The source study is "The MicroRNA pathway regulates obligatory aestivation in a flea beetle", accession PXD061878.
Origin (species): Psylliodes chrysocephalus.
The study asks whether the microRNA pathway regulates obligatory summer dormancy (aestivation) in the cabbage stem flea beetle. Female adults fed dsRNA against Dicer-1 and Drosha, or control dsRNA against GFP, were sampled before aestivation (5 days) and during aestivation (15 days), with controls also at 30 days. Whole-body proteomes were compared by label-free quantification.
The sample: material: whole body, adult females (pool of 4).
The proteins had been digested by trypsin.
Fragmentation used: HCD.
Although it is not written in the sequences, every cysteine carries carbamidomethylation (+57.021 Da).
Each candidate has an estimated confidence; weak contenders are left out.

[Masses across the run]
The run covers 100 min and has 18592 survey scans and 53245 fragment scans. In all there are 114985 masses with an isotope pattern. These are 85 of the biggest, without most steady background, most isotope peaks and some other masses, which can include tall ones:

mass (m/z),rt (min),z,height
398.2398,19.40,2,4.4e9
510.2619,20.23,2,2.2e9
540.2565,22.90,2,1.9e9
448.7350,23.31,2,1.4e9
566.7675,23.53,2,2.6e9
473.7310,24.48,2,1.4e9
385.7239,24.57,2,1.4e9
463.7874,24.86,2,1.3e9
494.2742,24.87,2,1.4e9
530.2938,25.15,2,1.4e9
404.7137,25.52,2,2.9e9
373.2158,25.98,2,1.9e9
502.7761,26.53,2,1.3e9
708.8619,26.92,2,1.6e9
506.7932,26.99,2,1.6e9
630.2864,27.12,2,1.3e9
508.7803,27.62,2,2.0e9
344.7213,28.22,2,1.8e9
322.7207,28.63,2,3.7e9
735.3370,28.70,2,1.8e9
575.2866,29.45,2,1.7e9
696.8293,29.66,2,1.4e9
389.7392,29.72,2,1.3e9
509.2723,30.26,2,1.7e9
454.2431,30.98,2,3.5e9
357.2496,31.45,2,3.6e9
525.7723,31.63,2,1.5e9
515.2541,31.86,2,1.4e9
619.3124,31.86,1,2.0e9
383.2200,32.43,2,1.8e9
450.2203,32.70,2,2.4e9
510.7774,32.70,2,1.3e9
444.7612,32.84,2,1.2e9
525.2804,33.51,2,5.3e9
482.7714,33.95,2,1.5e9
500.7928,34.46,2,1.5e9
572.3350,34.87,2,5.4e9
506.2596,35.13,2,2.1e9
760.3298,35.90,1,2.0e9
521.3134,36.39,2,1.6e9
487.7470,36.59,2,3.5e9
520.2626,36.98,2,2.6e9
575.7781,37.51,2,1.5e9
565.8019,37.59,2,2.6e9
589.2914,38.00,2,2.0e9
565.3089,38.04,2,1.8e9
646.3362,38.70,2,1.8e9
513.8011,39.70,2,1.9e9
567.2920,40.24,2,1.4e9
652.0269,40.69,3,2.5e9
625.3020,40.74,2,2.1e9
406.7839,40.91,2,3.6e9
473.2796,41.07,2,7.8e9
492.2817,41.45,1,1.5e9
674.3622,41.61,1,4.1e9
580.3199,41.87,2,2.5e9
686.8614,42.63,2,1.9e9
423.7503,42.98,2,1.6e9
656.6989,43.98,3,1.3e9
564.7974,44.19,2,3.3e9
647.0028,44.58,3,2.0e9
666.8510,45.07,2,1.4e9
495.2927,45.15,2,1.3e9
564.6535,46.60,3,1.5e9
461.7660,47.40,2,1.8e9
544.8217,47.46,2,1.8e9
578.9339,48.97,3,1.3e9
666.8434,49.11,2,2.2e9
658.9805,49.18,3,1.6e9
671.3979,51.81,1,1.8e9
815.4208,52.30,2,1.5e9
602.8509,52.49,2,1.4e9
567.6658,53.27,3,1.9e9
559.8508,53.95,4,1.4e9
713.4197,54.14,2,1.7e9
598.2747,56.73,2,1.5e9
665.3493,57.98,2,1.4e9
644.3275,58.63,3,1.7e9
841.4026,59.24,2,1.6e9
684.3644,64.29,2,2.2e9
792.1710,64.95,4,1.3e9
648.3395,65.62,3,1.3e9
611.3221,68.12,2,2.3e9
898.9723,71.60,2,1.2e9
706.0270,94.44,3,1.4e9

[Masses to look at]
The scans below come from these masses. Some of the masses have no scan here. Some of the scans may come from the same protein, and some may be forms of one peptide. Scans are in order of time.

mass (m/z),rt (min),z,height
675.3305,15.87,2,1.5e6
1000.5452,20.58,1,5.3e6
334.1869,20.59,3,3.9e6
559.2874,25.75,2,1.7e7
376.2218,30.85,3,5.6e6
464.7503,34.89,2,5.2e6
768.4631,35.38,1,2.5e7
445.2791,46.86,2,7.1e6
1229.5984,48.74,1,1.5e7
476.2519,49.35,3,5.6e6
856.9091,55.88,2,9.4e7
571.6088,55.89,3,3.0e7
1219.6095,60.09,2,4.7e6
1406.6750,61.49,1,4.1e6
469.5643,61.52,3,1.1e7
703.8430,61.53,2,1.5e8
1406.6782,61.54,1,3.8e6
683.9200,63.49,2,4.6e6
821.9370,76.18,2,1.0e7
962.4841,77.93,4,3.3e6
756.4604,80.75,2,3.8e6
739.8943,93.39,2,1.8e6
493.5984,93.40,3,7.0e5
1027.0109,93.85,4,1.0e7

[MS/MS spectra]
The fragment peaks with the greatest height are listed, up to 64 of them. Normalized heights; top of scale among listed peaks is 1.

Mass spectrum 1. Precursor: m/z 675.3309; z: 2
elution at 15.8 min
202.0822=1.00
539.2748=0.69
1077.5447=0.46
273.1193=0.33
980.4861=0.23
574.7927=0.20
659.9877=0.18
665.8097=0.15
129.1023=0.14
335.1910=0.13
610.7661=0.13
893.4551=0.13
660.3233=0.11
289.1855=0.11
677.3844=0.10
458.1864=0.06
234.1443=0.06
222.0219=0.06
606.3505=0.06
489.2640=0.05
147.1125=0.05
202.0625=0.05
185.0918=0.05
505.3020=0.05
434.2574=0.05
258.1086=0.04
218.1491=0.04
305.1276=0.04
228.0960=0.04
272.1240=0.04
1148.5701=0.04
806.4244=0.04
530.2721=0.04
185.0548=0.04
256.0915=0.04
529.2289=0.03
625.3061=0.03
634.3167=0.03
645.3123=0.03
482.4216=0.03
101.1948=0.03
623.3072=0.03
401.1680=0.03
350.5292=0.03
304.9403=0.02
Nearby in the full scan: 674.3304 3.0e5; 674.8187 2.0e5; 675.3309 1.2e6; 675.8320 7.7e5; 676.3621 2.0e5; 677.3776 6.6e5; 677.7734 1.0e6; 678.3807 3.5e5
Ranked matches:
1. SNAPSSEATAVTSK | 99%
Fragment assignments: y1 = 147.11, y2 = 234.14, y3 = 335.19, y4 = 434.26, y5 = 505.30, y6 = 606.35, y7 = 677.38, y8 = 806.42, y9 = 893.46, y10 = 980.49, y11 = 1077.54, y11 2+ = 539.27, y12 = 1148.57, y12 2+ = 574.79, b2 = 202.08, b3 = 273.12, y1-H2O = 129.10, y11-H2O 2+ = 530.27, y13-NH3 2+ = 623.31, b2-NH3 = 185.05, b3-NH3 = 256.09, int. PS = 185.09, int. PSS = 272.12, int. PSSE = 401.17

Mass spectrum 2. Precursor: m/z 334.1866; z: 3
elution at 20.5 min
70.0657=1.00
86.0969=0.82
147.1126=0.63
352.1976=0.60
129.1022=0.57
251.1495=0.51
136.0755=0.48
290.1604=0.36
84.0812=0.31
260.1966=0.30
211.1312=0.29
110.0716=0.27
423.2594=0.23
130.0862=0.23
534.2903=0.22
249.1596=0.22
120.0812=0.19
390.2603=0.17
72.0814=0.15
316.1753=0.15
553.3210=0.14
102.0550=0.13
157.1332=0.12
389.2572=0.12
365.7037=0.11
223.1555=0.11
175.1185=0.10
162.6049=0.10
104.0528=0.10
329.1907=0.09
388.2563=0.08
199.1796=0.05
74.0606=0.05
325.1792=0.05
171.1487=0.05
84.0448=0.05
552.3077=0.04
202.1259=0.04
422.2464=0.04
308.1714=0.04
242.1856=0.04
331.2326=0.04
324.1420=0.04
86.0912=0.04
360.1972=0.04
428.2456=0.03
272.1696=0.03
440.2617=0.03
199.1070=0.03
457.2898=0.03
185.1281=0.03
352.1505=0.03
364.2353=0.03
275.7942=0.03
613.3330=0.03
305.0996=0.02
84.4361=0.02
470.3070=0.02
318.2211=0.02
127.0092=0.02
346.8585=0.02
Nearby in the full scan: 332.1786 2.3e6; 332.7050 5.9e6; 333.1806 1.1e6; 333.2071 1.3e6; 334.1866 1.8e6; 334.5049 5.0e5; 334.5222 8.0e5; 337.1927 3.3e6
Ranked matches:
1. HLTPEYLK | 99%
Fragment assignments: y1 = 147.11, y1 2+ = 74.06, y2 = 260.20, y3 = 423.26, y4 = 552.31, y5 2+ = 325.18, b2 = 251.15, b3 = 352.20, y1-H2O = 129.10, y1-NH3 = 130.09, y2-H2O = 242.19, y4-H2O = 534.29, y5-H2O 2+ = 316.18, a2 = 223.16, int. TP = 199.11, imm(P) = 70.07, imm(E-H2O) = 84.04, imm(K-NH3) = 84.08, imm(L/I) = 86.10, imm(E) = 102.06, imm(H) = 110.07, imm(Y) = 136.08

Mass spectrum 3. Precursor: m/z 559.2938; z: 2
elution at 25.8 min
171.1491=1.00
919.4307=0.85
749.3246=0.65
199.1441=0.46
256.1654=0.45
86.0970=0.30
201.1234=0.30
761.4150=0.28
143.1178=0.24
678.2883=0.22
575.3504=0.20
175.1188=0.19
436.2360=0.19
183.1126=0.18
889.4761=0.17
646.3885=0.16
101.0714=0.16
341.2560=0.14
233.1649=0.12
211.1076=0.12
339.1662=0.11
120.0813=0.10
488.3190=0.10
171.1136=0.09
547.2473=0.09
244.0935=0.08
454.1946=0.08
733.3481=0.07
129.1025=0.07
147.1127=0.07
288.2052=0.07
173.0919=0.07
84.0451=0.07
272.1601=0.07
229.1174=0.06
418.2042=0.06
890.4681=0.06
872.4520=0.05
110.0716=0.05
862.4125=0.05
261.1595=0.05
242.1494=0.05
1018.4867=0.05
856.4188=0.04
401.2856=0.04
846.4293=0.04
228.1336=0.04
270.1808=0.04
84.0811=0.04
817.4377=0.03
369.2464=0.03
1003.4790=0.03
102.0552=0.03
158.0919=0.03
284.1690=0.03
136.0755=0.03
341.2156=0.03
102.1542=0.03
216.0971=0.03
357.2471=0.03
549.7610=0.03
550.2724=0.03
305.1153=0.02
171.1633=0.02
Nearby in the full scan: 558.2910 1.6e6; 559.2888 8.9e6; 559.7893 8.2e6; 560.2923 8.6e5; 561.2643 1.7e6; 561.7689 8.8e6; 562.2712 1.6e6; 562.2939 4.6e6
Ranked matches:
1. EVQDASSIIR | 99%
Fragment assignments: y1 = 175.12, y2 = 288.21, y3 = 401.29, y4 = 488.32, y5 = 575.35, y6 = 646.39, y7 = 761.42, y8 = 889.48, b2 = 229.12, y1-NH3 = 158.09, y8-NH3 = 872.45, y8-H2O 2+ = 436.24, b2-H2O = 211.11, b3-H2O = 339.17, b4-H2O = 454.19, a1 = 102.06, a2 = 201.12, imm(E-H2O) = 84.05, imm(L/I) = 86.10, imm(Q) = 101.07
Apparently also in the isolation window: VVGIAMENER, 2+, precursor 559.29. Ions: b2 = 199.14, b3 = 256.17, b4 = 369.25, y3 = 418.20, y4 = 547.25, y5 = 678.29, y6 = 749.32, y7 = 862.41, y8 = 919.43

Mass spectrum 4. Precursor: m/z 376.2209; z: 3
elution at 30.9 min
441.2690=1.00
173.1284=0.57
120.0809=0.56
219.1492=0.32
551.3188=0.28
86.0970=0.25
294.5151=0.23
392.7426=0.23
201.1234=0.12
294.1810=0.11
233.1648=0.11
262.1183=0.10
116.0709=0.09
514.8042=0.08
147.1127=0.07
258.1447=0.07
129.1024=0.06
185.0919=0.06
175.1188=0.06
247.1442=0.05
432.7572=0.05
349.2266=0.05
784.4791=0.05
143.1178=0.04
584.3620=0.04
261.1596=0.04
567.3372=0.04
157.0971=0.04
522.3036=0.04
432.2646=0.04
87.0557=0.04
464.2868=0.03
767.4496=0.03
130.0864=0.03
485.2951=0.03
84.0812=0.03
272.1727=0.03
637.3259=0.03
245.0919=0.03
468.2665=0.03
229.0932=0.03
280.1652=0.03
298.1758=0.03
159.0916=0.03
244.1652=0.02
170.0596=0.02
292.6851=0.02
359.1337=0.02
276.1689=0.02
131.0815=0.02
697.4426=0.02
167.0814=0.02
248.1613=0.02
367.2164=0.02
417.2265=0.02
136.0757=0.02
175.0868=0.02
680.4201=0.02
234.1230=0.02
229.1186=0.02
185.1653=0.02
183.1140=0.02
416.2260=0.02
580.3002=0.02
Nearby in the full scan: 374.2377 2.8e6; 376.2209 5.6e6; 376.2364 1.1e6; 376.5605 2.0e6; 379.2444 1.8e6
Ranked matches: no confident match

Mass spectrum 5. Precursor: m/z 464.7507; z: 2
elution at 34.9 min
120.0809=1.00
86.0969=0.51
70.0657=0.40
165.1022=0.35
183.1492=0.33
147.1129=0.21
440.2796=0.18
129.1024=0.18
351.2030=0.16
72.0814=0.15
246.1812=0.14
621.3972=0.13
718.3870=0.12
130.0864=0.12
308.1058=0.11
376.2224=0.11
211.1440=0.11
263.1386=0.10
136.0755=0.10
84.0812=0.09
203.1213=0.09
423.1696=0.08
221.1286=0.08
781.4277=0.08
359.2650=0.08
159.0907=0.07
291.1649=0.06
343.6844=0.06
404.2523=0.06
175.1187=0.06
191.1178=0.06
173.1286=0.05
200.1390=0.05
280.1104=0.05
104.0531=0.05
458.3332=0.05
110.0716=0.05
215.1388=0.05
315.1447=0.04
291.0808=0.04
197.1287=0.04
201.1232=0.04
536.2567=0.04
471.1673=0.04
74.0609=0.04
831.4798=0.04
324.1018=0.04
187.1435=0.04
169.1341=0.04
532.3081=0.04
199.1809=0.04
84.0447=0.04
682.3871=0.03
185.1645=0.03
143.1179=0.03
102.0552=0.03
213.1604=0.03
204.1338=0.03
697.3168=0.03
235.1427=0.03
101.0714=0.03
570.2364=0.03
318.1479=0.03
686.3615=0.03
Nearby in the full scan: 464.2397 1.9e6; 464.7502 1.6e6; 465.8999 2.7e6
Ranked matches:
1. FCYVIVK | 99%
Fragment assignments: y1 = 147.11, y2 = 246.18, y3 = 359.27, y4 = 458.33, y5 = 621.40, y6 = 781.43, b2 = 308.11, b3 = 471.17, b4 = 570.24, y1-H2O = 129.10, y1-NH3 = 130.09, a2 = 280.11, int. VI-CO = 185.16, int. VI = 213.16, int. YV-CO = 235.14, int. YV = 263.14, int. CY = 324.10, int. YVI = 376.22, int. CYV = 423.17, int. CYVI = 536.26, imm(V) = 72.08, imm(K-NH3) = 84.08, imm(L/I) = 86.10, imm(F) = 120.08, imm(Y) = 136.08

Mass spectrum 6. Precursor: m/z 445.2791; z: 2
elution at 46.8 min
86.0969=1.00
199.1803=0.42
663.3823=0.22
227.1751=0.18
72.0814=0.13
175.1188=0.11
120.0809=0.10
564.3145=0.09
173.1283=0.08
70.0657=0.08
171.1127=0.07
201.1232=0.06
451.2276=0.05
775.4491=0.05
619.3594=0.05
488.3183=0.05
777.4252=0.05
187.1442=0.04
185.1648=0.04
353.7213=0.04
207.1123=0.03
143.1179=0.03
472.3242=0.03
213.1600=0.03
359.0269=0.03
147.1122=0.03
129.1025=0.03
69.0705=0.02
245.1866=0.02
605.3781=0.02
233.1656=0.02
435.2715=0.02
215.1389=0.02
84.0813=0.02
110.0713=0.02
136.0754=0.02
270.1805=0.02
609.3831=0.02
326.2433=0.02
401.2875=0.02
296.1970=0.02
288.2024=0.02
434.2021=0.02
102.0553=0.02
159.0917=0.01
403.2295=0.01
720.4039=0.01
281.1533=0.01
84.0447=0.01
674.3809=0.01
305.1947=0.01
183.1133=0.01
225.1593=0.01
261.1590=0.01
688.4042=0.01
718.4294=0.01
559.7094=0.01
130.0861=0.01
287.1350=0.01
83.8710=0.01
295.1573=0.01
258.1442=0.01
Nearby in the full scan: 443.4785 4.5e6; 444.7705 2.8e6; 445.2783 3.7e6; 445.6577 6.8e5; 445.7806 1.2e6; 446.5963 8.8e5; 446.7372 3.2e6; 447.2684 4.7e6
Ranked matches:
1. IIVLFER | 75%
2. other | 25%
Fragment assignments: y1 = 175.12, y3 = 451.23, y4 = 564.31, y5 = 663.38, b2 = 227.18, b3 = 326.24, y2-NH3 = 287.14, y3-NH3 = 434.20, a2 = 199.18, int. IV-CO = 185.16, int. IV = 213.16, int. LF-CO = 233.17, int. LF = 261.16, imm(V) = 72.08, imm(E-H2O) = 84.04, imm(L/I) = 86.10, imm(E) = 102.06, imm(F) = 120.08
Apparently also in the isolation window: IGVMSLIR, 2+, precursor 444.77. Ions: b2 = 171.11, b3 = 270.18, y2 = 288.20, y3 = 401.29, y4 = 488.32, y5 = 619.36, y6 = 718.43, y7 = 775.45

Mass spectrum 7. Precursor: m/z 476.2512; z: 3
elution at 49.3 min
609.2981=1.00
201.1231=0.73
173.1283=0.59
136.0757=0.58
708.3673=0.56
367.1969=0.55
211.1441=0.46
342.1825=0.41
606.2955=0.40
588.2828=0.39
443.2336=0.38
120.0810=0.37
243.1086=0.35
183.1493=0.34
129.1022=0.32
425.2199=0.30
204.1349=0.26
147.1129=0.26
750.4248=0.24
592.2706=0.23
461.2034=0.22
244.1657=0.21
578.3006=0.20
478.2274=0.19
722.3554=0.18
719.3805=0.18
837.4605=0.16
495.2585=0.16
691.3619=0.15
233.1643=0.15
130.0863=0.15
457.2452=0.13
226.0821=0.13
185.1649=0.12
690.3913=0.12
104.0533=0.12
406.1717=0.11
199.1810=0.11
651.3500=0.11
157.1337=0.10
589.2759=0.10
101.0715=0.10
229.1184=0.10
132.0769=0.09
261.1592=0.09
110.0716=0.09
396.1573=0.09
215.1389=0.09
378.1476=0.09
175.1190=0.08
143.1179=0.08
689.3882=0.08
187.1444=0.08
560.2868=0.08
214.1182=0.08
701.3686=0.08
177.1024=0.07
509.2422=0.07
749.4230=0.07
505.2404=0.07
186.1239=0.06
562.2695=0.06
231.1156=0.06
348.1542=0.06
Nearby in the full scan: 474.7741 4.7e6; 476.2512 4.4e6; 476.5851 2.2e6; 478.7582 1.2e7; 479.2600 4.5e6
Ranked matches:
1. PIMTYLVNQYGK | 99%
Fragment assignments: y1 = 147.11, y2 = 204.13, y3 = 367.20, y4 = 495.26, y5 = 609.30, y6 = 708.37, b2 = 211.14, b3 = 342.18, b4 = 443.23, b5 = 606.30, b6 = 719.38, y1-H2O = 129.10, y1-NH3 = 130.09, y2-H2O = 186.12, y4-NH3 = 478.23, y5-NH3 = 592.27, b4-H2O = 425.22, b5-H2O = 588.28, b6-H2O = 701.37, a2 = 183.15, a5 = 578.30, int. VN = 214.12, int. NQ = 243.11, int. MTY-H2O = 378.15, int. MTY = 396.16, int. NQY = 406.17, int. VNQY = 505.24, int. IMTY = 509.24, imm(Q) = 101.07, imm(M) = 104.05, imm(Y) = 136.08

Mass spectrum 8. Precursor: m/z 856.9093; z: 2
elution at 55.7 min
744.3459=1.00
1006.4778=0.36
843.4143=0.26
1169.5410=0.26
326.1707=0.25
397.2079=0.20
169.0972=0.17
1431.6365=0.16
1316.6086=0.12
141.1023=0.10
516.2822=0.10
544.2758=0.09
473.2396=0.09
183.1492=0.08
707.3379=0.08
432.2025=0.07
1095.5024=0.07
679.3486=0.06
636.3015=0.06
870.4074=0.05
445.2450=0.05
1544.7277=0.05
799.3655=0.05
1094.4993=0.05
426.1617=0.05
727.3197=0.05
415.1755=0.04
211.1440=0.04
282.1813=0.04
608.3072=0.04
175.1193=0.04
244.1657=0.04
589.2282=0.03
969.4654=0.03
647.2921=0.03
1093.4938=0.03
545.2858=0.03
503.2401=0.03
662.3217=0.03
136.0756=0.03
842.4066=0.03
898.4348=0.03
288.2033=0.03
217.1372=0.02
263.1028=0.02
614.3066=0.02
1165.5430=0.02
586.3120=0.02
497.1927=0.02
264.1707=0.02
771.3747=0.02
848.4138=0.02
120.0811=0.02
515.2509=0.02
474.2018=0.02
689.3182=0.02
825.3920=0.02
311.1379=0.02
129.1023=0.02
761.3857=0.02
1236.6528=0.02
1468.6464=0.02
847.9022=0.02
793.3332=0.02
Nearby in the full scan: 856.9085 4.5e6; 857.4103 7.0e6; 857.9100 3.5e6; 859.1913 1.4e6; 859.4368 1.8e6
Ranked matches:
1. APIDFYYVPGSAPCR | 99%
Fragment assignments: y1 = 175.12, y3 = 432.20, y4 = 503.24, y6 = 647.29, y7 = 744.35, y8 = 843.41, y9 = 1006.48, y10 = 1169.54, y11 = 1316.61, y12 = 1431.64, y13 = 1544.73, b2 = 169.10, b3 = 282.18, b4 = 397.21, b5 = 544.28, b6 = 707.34, b7 = 870.41, b8 = 969.47, y3-NH3 = 415.18, y7-NH3 = 727.32, b3-H2O = 264.17, a2 = 141.10, a5 = 516.28, a6 = 679.35, a7 = 842.41, parent-H2O 2+ = 847.90, int. PI-CO = 183.15, int. PI = 211.14, int. DF = 263.10, int. FY = 311.14, int. PID = 326.17, int. PIDF = 473.24, int. FYY = 474.20, int. DFYY = 589.23, int. PIDFY = 636.30, int. PIDFYY = 799.37, imm(F) = 120.08, imm(Y) = 136.08

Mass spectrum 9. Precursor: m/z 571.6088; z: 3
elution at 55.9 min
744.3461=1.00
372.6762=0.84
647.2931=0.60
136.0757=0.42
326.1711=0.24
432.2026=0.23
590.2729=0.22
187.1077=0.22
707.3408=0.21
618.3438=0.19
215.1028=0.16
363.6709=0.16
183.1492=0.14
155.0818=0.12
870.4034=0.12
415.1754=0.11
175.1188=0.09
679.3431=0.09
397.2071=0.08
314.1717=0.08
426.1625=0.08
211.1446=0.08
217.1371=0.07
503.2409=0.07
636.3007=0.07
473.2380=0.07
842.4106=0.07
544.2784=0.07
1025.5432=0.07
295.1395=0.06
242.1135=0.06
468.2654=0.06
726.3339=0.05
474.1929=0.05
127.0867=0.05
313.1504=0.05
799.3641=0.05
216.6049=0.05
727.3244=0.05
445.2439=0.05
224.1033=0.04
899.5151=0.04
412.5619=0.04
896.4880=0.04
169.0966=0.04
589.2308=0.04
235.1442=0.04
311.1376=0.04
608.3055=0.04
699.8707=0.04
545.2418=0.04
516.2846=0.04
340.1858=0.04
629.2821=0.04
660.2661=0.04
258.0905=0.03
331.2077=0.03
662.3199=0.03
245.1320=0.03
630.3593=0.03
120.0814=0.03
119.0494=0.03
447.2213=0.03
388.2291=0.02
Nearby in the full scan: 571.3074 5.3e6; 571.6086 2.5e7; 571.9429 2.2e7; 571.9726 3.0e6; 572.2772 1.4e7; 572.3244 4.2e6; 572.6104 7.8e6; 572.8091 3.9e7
The same neutral mass as scan 8, in a different charge state and at about the same time. Shared peaks include that scan's b5, b6, b7, y1, y3, y4, y6 and y7.
Ranked matches:
1. APIDFYYVPGSAPCR | 99%
Fragment assignments: y1 = 175.12, y3 = 432.20, y3 2+ = 216.60, y4 = 503.24, y5 = 590.27, y6 = 647.29, y7 = 744.35, y7 2+ = 372.68, b2 = 169.10, b4 = 397.21, b5 = 544.28, b6 = 707.34, b7 = 870.40, y3-NH3 = 415.18, y6-H2O = 629.28, y7-H2O = 726.33, y7-NH3 = 727.32, y7-H2O 2+ = 363.67, a5 = 516.28, a6 = 679.34, a7 = 842.41, int. PG-CO = 127.09, int. PG = 155.08, int. PI-CO = 183.15, int. PI = 211.14, int. PGS-H2O = 224.10, int. PGS = 242.11, int. PC = 258.09, int. FY = 311.14, int. PGSA = 313.15, int. PID = 326.17, int. PIDF = 473.24, int. DFYY = 589.23, int. PIDFY = 636.30, int. PIDFYY = 799.36, imm(F) = 120.08, imm(Y) = 136.08
Apparently also in the isolation window: DVVYPLESELVHGVR, 3+, precursor 571.31. Ions: b2 = 215.10, b3 = 314.17, y3 = 331.21, y4 = 468.27, y9 = 1025.54

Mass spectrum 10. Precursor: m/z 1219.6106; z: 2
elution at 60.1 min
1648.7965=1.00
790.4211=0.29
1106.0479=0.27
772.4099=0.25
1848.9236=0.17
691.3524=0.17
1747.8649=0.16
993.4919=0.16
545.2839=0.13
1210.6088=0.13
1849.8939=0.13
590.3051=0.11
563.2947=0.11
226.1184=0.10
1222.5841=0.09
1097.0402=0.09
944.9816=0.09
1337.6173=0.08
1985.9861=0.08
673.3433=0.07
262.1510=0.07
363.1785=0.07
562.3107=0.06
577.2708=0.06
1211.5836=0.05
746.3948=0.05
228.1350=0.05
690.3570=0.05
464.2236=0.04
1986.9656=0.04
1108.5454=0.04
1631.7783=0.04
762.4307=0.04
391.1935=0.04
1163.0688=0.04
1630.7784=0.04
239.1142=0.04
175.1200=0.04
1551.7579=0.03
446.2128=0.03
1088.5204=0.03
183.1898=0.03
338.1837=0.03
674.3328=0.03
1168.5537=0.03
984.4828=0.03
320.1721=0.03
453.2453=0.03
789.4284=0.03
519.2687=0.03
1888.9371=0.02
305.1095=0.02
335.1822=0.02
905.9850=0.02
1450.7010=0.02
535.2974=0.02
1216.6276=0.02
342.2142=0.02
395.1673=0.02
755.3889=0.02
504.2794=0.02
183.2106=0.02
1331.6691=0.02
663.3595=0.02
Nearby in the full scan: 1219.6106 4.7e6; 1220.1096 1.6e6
Ranked matches:
1. LNPQHTVPTIDDNGFVLWESR | 99%
Fragment assignments: y1 = 175.12, y2 = 262.15, y3 = 391.19, y4 = 577.27, y5 = 690.36, y6 = 789.43, y10 = 1222.58, y11 = 1337.62, y12 = 1450.70, y13 = 1551.76, y14 = 1648.80, y15 = 1747.86, y16 = 1848.92, y17 = 1985.99, y17 2+ = 993.49, y19 2+ = 1106.05, y20 2+ = 1163.07, b2 = 228.14, b4 = 453.25, b5 = 590.31, b6 = 691.35, b7 = 790.42, b11 = 1216.63, b12 = 1331.67, y14-H2O = 1630.78, y17-H2O 2+ = 984.48, y19-H2O 2+ = 1097.04, b6-H2O = 673.34, b6-NH3 = 674.33, b7-H2O = 772.41, b15-H2O = 1631.78, a5 = 562.31, a6 = 663.36, a7 = 762.43, parent-H2O 2+ = 1210.61, int. PQ = 226.12, int. HT = 239.11, int. HTV-H2O = 320.17, int. HTV = 338.18, int. PQH = 363.18, int. PQHT = 464.22, int. PQHTV = 563.29

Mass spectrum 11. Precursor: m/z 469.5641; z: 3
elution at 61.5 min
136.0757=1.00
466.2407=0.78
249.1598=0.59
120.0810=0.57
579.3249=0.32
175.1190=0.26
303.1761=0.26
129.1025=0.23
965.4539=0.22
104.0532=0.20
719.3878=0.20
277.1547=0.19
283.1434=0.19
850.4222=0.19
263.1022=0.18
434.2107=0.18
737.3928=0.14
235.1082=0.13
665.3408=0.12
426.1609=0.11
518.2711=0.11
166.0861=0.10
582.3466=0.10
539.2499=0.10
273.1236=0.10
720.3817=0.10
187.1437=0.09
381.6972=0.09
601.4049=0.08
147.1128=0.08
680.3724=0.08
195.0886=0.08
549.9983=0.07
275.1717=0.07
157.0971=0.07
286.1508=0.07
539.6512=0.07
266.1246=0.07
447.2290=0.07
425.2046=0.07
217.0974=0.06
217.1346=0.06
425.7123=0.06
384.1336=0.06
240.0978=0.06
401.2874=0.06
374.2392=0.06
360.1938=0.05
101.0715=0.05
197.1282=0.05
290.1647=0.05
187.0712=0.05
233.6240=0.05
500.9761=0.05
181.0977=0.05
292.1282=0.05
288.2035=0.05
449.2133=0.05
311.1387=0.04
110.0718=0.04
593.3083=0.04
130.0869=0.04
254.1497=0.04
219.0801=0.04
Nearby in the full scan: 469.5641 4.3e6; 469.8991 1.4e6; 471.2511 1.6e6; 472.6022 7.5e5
Ranked matches:
1. LYFDMGTLYQR | 99%
Fragment assignments: y1 = 175.12, y2 = 303.18, y3 = 466.24, y3 2+ = 233.62, y4 = 579.32, y4 2+ = 290.16, y5 = 680.37, y6 = 737.39, b2 = 277.15, b4 = 539.25, y2-NH3 = 286.15, y3-NH3 = 449.21, y6-H2O = 719.39, y6-H2O 2+ = 360.19, y7-H2O = 850.42, y7-H2O 2+ = 425.71, y8-H2O = 965.45, a2 = 249.16, int. FD-CO = 235.11, int. FD = 263.10, int. YF-CO = 283.14, int. YQ = 292.13, int. YF = 311.14, imm(Q) = 101.07, imm(M) = 104.05, imm(F) = 120.08, imm(Y) = 136.08

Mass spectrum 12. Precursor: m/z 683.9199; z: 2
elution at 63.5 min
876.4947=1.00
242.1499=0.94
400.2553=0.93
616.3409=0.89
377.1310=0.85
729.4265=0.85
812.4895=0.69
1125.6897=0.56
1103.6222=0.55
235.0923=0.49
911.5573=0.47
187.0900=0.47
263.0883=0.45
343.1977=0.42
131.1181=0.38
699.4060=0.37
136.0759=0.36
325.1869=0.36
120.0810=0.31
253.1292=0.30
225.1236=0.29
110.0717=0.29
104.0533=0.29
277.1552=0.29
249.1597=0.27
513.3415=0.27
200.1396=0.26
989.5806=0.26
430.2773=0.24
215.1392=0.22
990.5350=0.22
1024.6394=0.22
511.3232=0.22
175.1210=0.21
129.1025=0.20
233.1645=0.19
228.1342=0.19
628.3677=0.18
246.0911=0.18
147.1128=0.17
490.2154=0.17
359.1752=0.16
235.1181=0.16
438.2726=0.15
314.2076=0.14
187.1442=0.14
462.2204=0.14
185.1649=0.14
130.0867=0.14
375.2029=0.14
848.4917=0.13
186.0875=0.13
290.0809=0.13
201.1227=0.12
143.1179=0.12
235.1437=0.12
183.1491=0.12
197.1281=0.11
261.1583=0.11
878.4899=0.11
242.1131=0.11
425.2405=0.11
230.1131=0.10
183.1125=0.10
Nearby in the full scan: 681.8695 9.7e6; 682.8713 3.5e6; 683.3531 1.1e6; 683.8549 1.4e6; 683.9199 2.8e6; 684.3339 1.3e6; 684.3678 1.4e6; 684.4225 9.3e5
Ranked matches:
1. LQTLVLADLPGVK | 99%
Fragment assignments: y1 = 147.11, y4 = 400.26, y5 = 513.34, y6 = 628.37, y7 = 699.41, y8 = 812.49, y9 = 911.56, y10 = 1024.64, y11 = 1125.69, b2 = 242.15, b3 = 343.20, y1-H2O = 129.10, y1-NH3 = 130.09, b2-NH3 = 225.12, b3-H2O = 325.19, b4-H2O = 438.27, int. TLV = 314.21
Apparently also in the isolation window: MMNLFLGEGVVR, 2+, precursor 683.35. Ions: y1 = 175.12, b2 = 263.09, b3 = 377.13, y4 = 430.28, b4 = 490.22, y6 = 616.34, y7 = 729.43, y8 = 876.49, y9 = 989.58, y10 = 1103.62

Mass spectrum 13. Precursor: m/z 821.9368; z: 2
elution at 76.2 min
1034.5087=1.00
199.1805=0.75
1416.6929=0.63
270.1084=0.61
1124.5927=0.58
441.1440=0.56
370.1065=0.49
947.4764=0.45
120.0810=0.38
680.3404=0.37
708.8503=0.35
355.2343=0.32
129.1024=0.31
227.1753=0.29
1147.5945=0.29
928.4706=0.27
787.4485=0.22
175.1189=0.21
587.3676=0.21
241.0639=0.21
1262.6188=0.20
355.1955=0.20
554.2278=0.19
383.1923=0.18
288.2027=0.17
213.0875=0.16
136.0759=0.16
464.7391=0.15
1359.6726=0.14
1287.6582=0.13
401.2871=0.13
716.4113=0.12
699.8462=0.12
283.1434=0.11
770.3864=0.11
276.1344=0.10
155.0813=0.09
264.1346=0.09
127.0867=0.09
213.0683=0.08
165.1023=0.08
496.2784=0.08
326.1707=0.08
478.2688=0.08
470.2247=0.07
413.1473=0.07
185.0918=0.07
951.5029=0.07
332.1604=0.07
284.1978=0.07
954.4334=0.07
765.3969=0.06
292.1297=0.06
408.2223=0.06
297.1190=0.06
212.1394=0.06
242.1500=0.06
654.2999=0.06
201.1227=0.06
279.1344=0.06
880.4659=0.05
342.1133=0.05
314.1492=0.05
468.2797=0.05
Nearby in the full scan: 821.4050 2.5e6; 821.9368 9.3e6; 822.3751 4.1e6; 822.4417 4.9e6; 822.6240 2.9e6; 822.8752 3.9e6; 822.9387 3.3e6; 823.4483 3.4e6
Ranked matches:
1. LIGPDLSCAEWILR | 99%
Fragment assignments: y1 = 175.12, y2 = 288.20, y3 = 401.29, y4 = 587.37, y5 = 716.41, y6 = 787.45, y7 = 947.48, y8 = 1034.51, y9 = 1147.59, y10 = 1262.62, y11 = 1359.67, y11 2+ = 680.34, y12 = 1416.69, y12 2+ = 708.85, y13 2+ = 765.40, b2 = 227.18, b3 = 284.20, b5 = 496.28, y12-H2O 2+ = 699.85, b5-H2O = 478.27, a2 = 199.18, a5 = 468.28, int. GP-CO = 127.09, int. GP = 155.08, int. PD-CO = 185.09, int. LS = 201.12, int. PD = 213.09, int. GPD = 270.11, int. PDL = 326.17, int. IGPD = 383.19

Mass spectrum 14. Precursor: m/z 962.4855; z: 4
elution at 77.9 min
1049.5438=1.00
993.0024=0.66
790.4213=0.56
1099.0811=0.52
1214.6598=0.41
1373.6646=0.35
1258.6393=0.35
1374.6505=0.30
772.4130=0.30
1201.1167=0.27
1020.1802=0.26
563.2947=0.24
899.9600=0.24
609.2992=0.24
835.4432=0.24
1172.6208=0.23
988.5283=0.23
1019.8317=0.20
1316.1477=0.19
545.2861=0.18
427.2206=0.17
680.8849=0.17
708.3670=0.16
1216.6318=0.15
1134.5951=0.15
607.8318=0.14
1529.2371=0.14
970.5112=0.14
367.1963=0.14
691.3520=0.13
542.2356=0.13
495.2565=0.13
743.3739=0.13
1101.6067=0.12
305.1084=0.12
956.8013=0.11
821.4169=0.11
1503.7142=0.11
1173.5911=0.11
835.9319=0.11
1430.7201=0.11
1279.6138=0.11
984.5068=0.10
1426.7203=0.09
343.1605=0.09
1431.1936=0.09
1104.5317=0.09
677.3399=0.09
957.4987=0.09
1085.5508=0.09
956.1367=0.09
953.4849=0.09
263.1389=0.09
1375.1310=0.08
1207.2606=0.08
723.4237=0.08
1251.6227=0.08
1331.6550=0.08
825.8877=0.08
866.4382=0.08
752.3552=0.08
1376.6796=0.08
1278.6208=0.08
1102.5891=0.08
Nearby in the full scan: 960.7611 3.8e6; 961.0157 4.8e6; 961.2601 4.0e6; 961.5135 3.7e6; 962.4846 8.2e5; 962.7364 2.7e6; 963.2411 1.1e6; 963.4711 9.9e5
Against scan 10, this peptide measures about 1408.71 Da heavier. Shared peaks include that scan's b6, b7, b11 and b12.
Ranked matches:
1. LNPQHTVPTIDDN(deam)GFVLWESRPIMTYLVNQYGK | 98%
Fragment assignments: y3 = 367.20, y4 = 495.26, y5 = 609.30, y6 = 708.37, y8 = 984.51, y9 = 1085.55, y12 = 1426.72, y14 2+ = 835.44, y15 2+ = 899.96, y16 2+ = 993.00, y17 2+ = 1049.54, y18 2+ = 1099.08, y19 2+ = 1172.62, y20 2+ = 1201.12, y21 2+ = 1258.64, y23 2+ = 1373.66, y26 2+ = 1529.24, y26 3+ = 1019.83, y31 3+ = 1207.26, b6 = 691.35, b7 = 790.42, b9 = 988.53, b10 = 1101.61, b11 = 1216.63, b12 = 1331.66, b14 = 1503.71, b14 2+ = 752.36, b15 2+ = 825.89, b23 2+ = 1316.15, b7-H2O = 772.41, b9-H2O = 970.51, int. PTID = 427.22, int. PQHTV = 563.29

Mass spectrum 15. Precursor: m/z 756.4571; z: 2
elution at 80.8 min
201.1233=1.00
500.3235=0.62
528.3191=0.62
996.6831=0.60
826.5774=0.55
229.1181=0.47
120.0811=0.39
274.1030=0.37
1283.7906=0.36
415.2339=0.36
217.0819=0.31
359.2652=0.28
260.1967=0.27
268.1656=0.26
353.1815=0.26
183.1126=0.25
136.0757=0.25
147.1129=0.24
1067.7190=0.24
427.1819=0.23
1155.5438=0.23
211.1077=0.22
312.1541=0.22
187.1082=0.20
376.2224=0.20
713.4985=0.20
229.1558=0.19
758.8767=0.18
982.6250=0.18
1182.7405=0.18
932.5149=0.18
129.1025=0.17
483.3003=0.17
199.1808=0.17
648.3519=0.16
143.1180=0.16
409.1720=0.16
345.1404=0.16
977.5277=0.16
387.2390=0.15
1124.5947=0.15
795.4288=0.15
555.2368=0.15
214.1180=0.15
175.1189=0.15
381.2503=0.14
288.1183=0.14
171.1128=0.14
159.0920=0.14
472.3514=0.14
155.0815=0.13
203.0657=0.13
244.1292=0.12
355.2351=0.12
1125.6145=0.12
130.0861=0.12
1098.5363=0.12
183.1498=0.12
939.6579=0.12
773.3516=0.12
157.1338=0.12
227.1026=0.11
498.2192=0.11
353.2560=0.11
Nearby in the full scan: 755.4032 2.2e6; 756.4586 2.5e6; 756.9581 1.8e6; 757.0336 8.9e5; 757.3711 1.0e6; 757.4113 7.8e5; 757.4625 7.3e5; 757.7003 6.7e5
Ranked matches:
1. EVTDAGILQLIVLK | 99%
Fragment assignments: y1 = 147.11, y2 = 260.20, y3 = 359.27, y4 = 472.35, y6 = 713.50, y7 = 826.58, y8 = 939.66, y9 = 996.68, y10 = 1067.72, y11 = 1182.74, y12 = 1283.79, b2 = 229.12, y1-H2O = 129.10, y1-NH3 = 130.09, b2-H2O = 211.11, b3-H2O = 312.15, b4-H2O = 427.18, b5-H2O = 498.22, b6-H2O = 555.24, a2 = 201.12, int. TDA = 288.12, int. TDAG = 345.14, int. ILQ = 355.24

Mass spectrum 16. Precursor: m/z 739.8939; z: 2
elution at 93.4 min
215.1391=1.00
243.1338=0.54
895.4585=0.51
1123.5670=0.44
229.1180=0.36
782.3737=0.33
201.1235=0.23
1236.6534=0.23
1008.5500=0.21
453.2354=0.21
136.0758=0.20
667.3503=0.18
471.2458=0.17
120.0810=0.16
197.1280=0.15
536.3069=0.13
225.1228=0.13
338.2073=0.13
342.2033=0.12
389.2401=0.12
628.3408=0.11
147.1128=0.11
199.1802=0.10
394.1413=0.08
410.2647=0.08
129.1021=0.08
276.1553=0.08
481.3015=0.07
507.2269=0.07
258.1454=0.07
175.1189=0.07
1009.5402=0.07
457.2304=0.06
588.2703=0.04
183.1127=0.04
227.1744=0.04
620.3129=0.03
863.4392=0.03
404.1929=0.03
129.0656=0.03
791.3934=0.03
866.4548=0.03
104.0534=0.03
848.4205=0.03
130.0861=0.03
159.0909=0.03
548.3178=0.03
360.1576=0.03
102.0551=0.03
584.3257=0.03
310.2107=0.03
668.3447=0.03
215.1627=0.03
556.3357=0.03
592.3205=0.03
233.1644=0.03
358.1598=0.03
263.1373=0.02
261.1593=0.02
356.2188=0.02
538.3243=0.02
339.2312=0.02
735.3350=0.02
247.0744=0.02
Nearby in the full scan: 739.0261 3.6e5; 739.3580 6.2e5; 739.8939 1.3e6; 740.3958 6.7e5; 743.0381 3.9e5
Ranked matches:
1. EIIDIIDMFLEK | 99%
Fragment assignments: y1 = 147.11, y2 = 276.16, y3 = 389.24, y4 = 536.31, y5 = 667.35, y6 = 782.37, y7 = 895.46, y8 = 1008.55, y9 = 1123.57, y10 = 1236.65, b2 = 243.13, b3 = 356.22, b4 = 471.25, b5 = 584.33, y1-H2O = 129.10, y1-NH3 = 130.09, y2-H2O = 258.15, b2-H2O = 225.12, b3-H2O = 338.21, b4-H2O = 453.24, a1 = 102.06, a2 = 215.14, a5 = 556.34, int. II-CO = 199.18, int. ID-CO = 201.12, int. II = 227.17, int. ID = 229.12, int. FL-CO = 233.16, int. DM = 247.07, int. FL = 261.16, int. IID = 342.20, int. IDM = 360.16, int. DMF = 394.14, int. DIID = 457.23, int. IDMF = 507.23, imm(M) = 104.05, imm(F) = 120.08

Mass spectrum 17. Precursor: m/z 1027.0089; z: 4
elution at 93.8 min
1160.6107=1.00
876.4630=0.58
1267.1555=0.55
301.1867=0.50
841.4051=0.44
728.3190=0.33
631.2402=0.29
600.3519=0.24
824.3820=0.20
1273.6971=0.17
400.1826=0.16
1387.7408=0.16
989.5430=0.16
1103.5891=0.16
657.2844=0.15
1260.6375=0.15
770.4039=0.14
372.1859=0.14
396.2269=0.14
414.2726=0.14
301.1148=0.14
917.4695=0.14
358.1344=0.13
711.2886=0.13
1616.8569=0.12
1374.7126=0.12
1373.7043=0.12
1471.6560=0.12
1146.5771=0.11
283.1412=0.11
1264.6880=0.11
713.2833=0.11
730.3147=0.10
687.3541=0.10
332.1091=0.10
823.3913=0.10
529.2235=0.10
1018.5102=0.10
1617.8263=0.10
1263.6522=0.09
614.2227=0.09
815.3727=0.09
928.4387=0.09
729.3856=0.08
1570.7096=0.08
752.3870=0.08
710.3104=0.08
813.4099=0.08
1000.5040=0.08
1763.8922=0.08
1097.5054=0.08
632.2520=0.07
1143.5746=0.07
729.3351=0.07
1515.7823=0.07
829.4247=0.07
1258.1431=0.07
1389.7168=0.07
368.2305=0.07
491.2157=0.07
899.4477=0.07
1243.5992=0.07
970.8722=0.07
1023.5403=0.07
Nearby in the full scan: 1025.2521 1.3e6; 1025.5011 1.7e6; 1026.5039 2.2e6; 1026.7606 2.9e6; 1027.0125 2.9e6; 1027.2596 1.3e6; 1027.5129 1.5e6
Ranked matches: unidentified

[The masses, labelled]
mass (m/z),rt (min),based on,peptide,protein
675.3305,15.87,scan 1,SNAPSSEATAVTSK,Pre-mRNA-processing factor 39 (A0A9P0D548)
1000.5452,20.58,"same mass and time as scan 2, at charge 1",HLTPEYLK,GST N-terminal domain-containing protein (A0A9P0CZ38)
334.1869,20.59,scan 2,HLTPEYLK,GST N-terminal domain-containing protein (A0A9P0CZ38)
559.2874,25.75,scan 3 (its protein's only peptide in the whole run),EVQDASSIIR,Iron-binding zinc finger CDGSH type domain-containing protein (A0A9P0GAE2) (rests on one peptide)
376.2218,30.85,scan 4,no label,-
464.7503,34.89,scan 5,FCYVIVK,Pre-mRNA-processing factor 39 (A0A9P0D548)
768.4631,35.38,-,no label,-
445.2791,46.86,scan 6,IIVLFER (uncertain),"Pre-mRNA-processing factor 39 (A0A9P0D548), if the peptide is right"
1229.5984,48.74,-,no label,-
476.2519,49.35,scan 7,PIMTYLVNQYGK,GST N-terminal domain-containing protein (A0A9P0CZ38)
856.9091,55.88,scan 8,APIDFYYVPGSAPCR,GST N-terminal domain-containing protein (A0A9P0CZ38)
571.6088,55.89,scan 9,APIDFYYVPGSAPCR,GST N-terminal domain-containing protein (A0A9P0CZ38)
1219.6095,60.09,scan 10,LNPQHTVPTIDDNGFVLWESR,GST N-terminal domain-containing protein (A0A9P0CZ38)
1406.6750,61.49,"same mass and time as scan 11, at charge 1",LYFDMGTLYQR,GST N-terminal domain-containing protein (A0A9P0CZ38)
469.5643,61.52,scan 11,LYFDMGTLYQR,GST N-terminal domain-containing protein (A0A9P0CZ38)
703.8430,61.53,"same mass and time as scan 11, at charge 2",LYFDMGTLYQR,GST N-terminal domain-containing protein (A0A9P0CZ38)
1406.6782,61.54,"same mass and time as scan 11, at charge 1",LYFDMGTLYQR,GST N-terminal domain-containing protein (A0A9P0CZ38)
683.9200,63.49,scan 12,LQTLVLADLPGVK,"ATP synthase subunit s, mitochondrial (A0A9P0CNF6)"
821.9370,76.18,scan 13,LIGPDLSCAEWILR,"ATP synthase subunit s, mitochondrial (A0A9P0CNF6)"
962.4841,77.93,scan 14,LNPQHTVPTIDDN(deam)GFVLWESRPIMTYLVNQYGK,GST N-terminal domain-containing protein (A0A9P0CZ38)
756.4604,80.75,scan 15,EVTDAGILQLIVLK,"ATP synthase subunit s, mitochondrial (A0A9P0CNF6)"
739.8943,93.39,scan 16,EIIDIIDMFLEK,Pre-mRNA-processing factor 39 (A0A9P0D548)
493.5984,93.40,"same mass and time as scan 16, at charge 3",EIIDIIDMFLEK,Pre-mRNA-processing factor 39 (A0A9P0D548)
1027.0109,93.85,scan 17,no label,-

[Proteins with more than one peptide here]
- Scans 1, 5 and 16: 3 peptides of Pre-mRNA-processing factor 39 (PSYICH_LOCUS14912, A0A9P0D548). These scans cover residues 982-988, 1028-1039 and 1093-1106 of its 1185 residues. Scan 6 may belong here too.
- Scans 2, 7, 8, 9, 10, 11 and 14: 6 peptides of GST N-terminal domain-containing protein (PSYICH_LOCUS7967, A0A9P0CZ38). These scans cover residues 2-16, 41-81 and 100-110 of its 156 residues.
- Scans 12, 13 and 15: 3 peptides of ATP synthase subunit s, mitochondrial (PSYICH_LOCUS4002, A0A9P0CNF6). These scans cover residues 42-55, 142-155 and 157-169 of its 188 residues.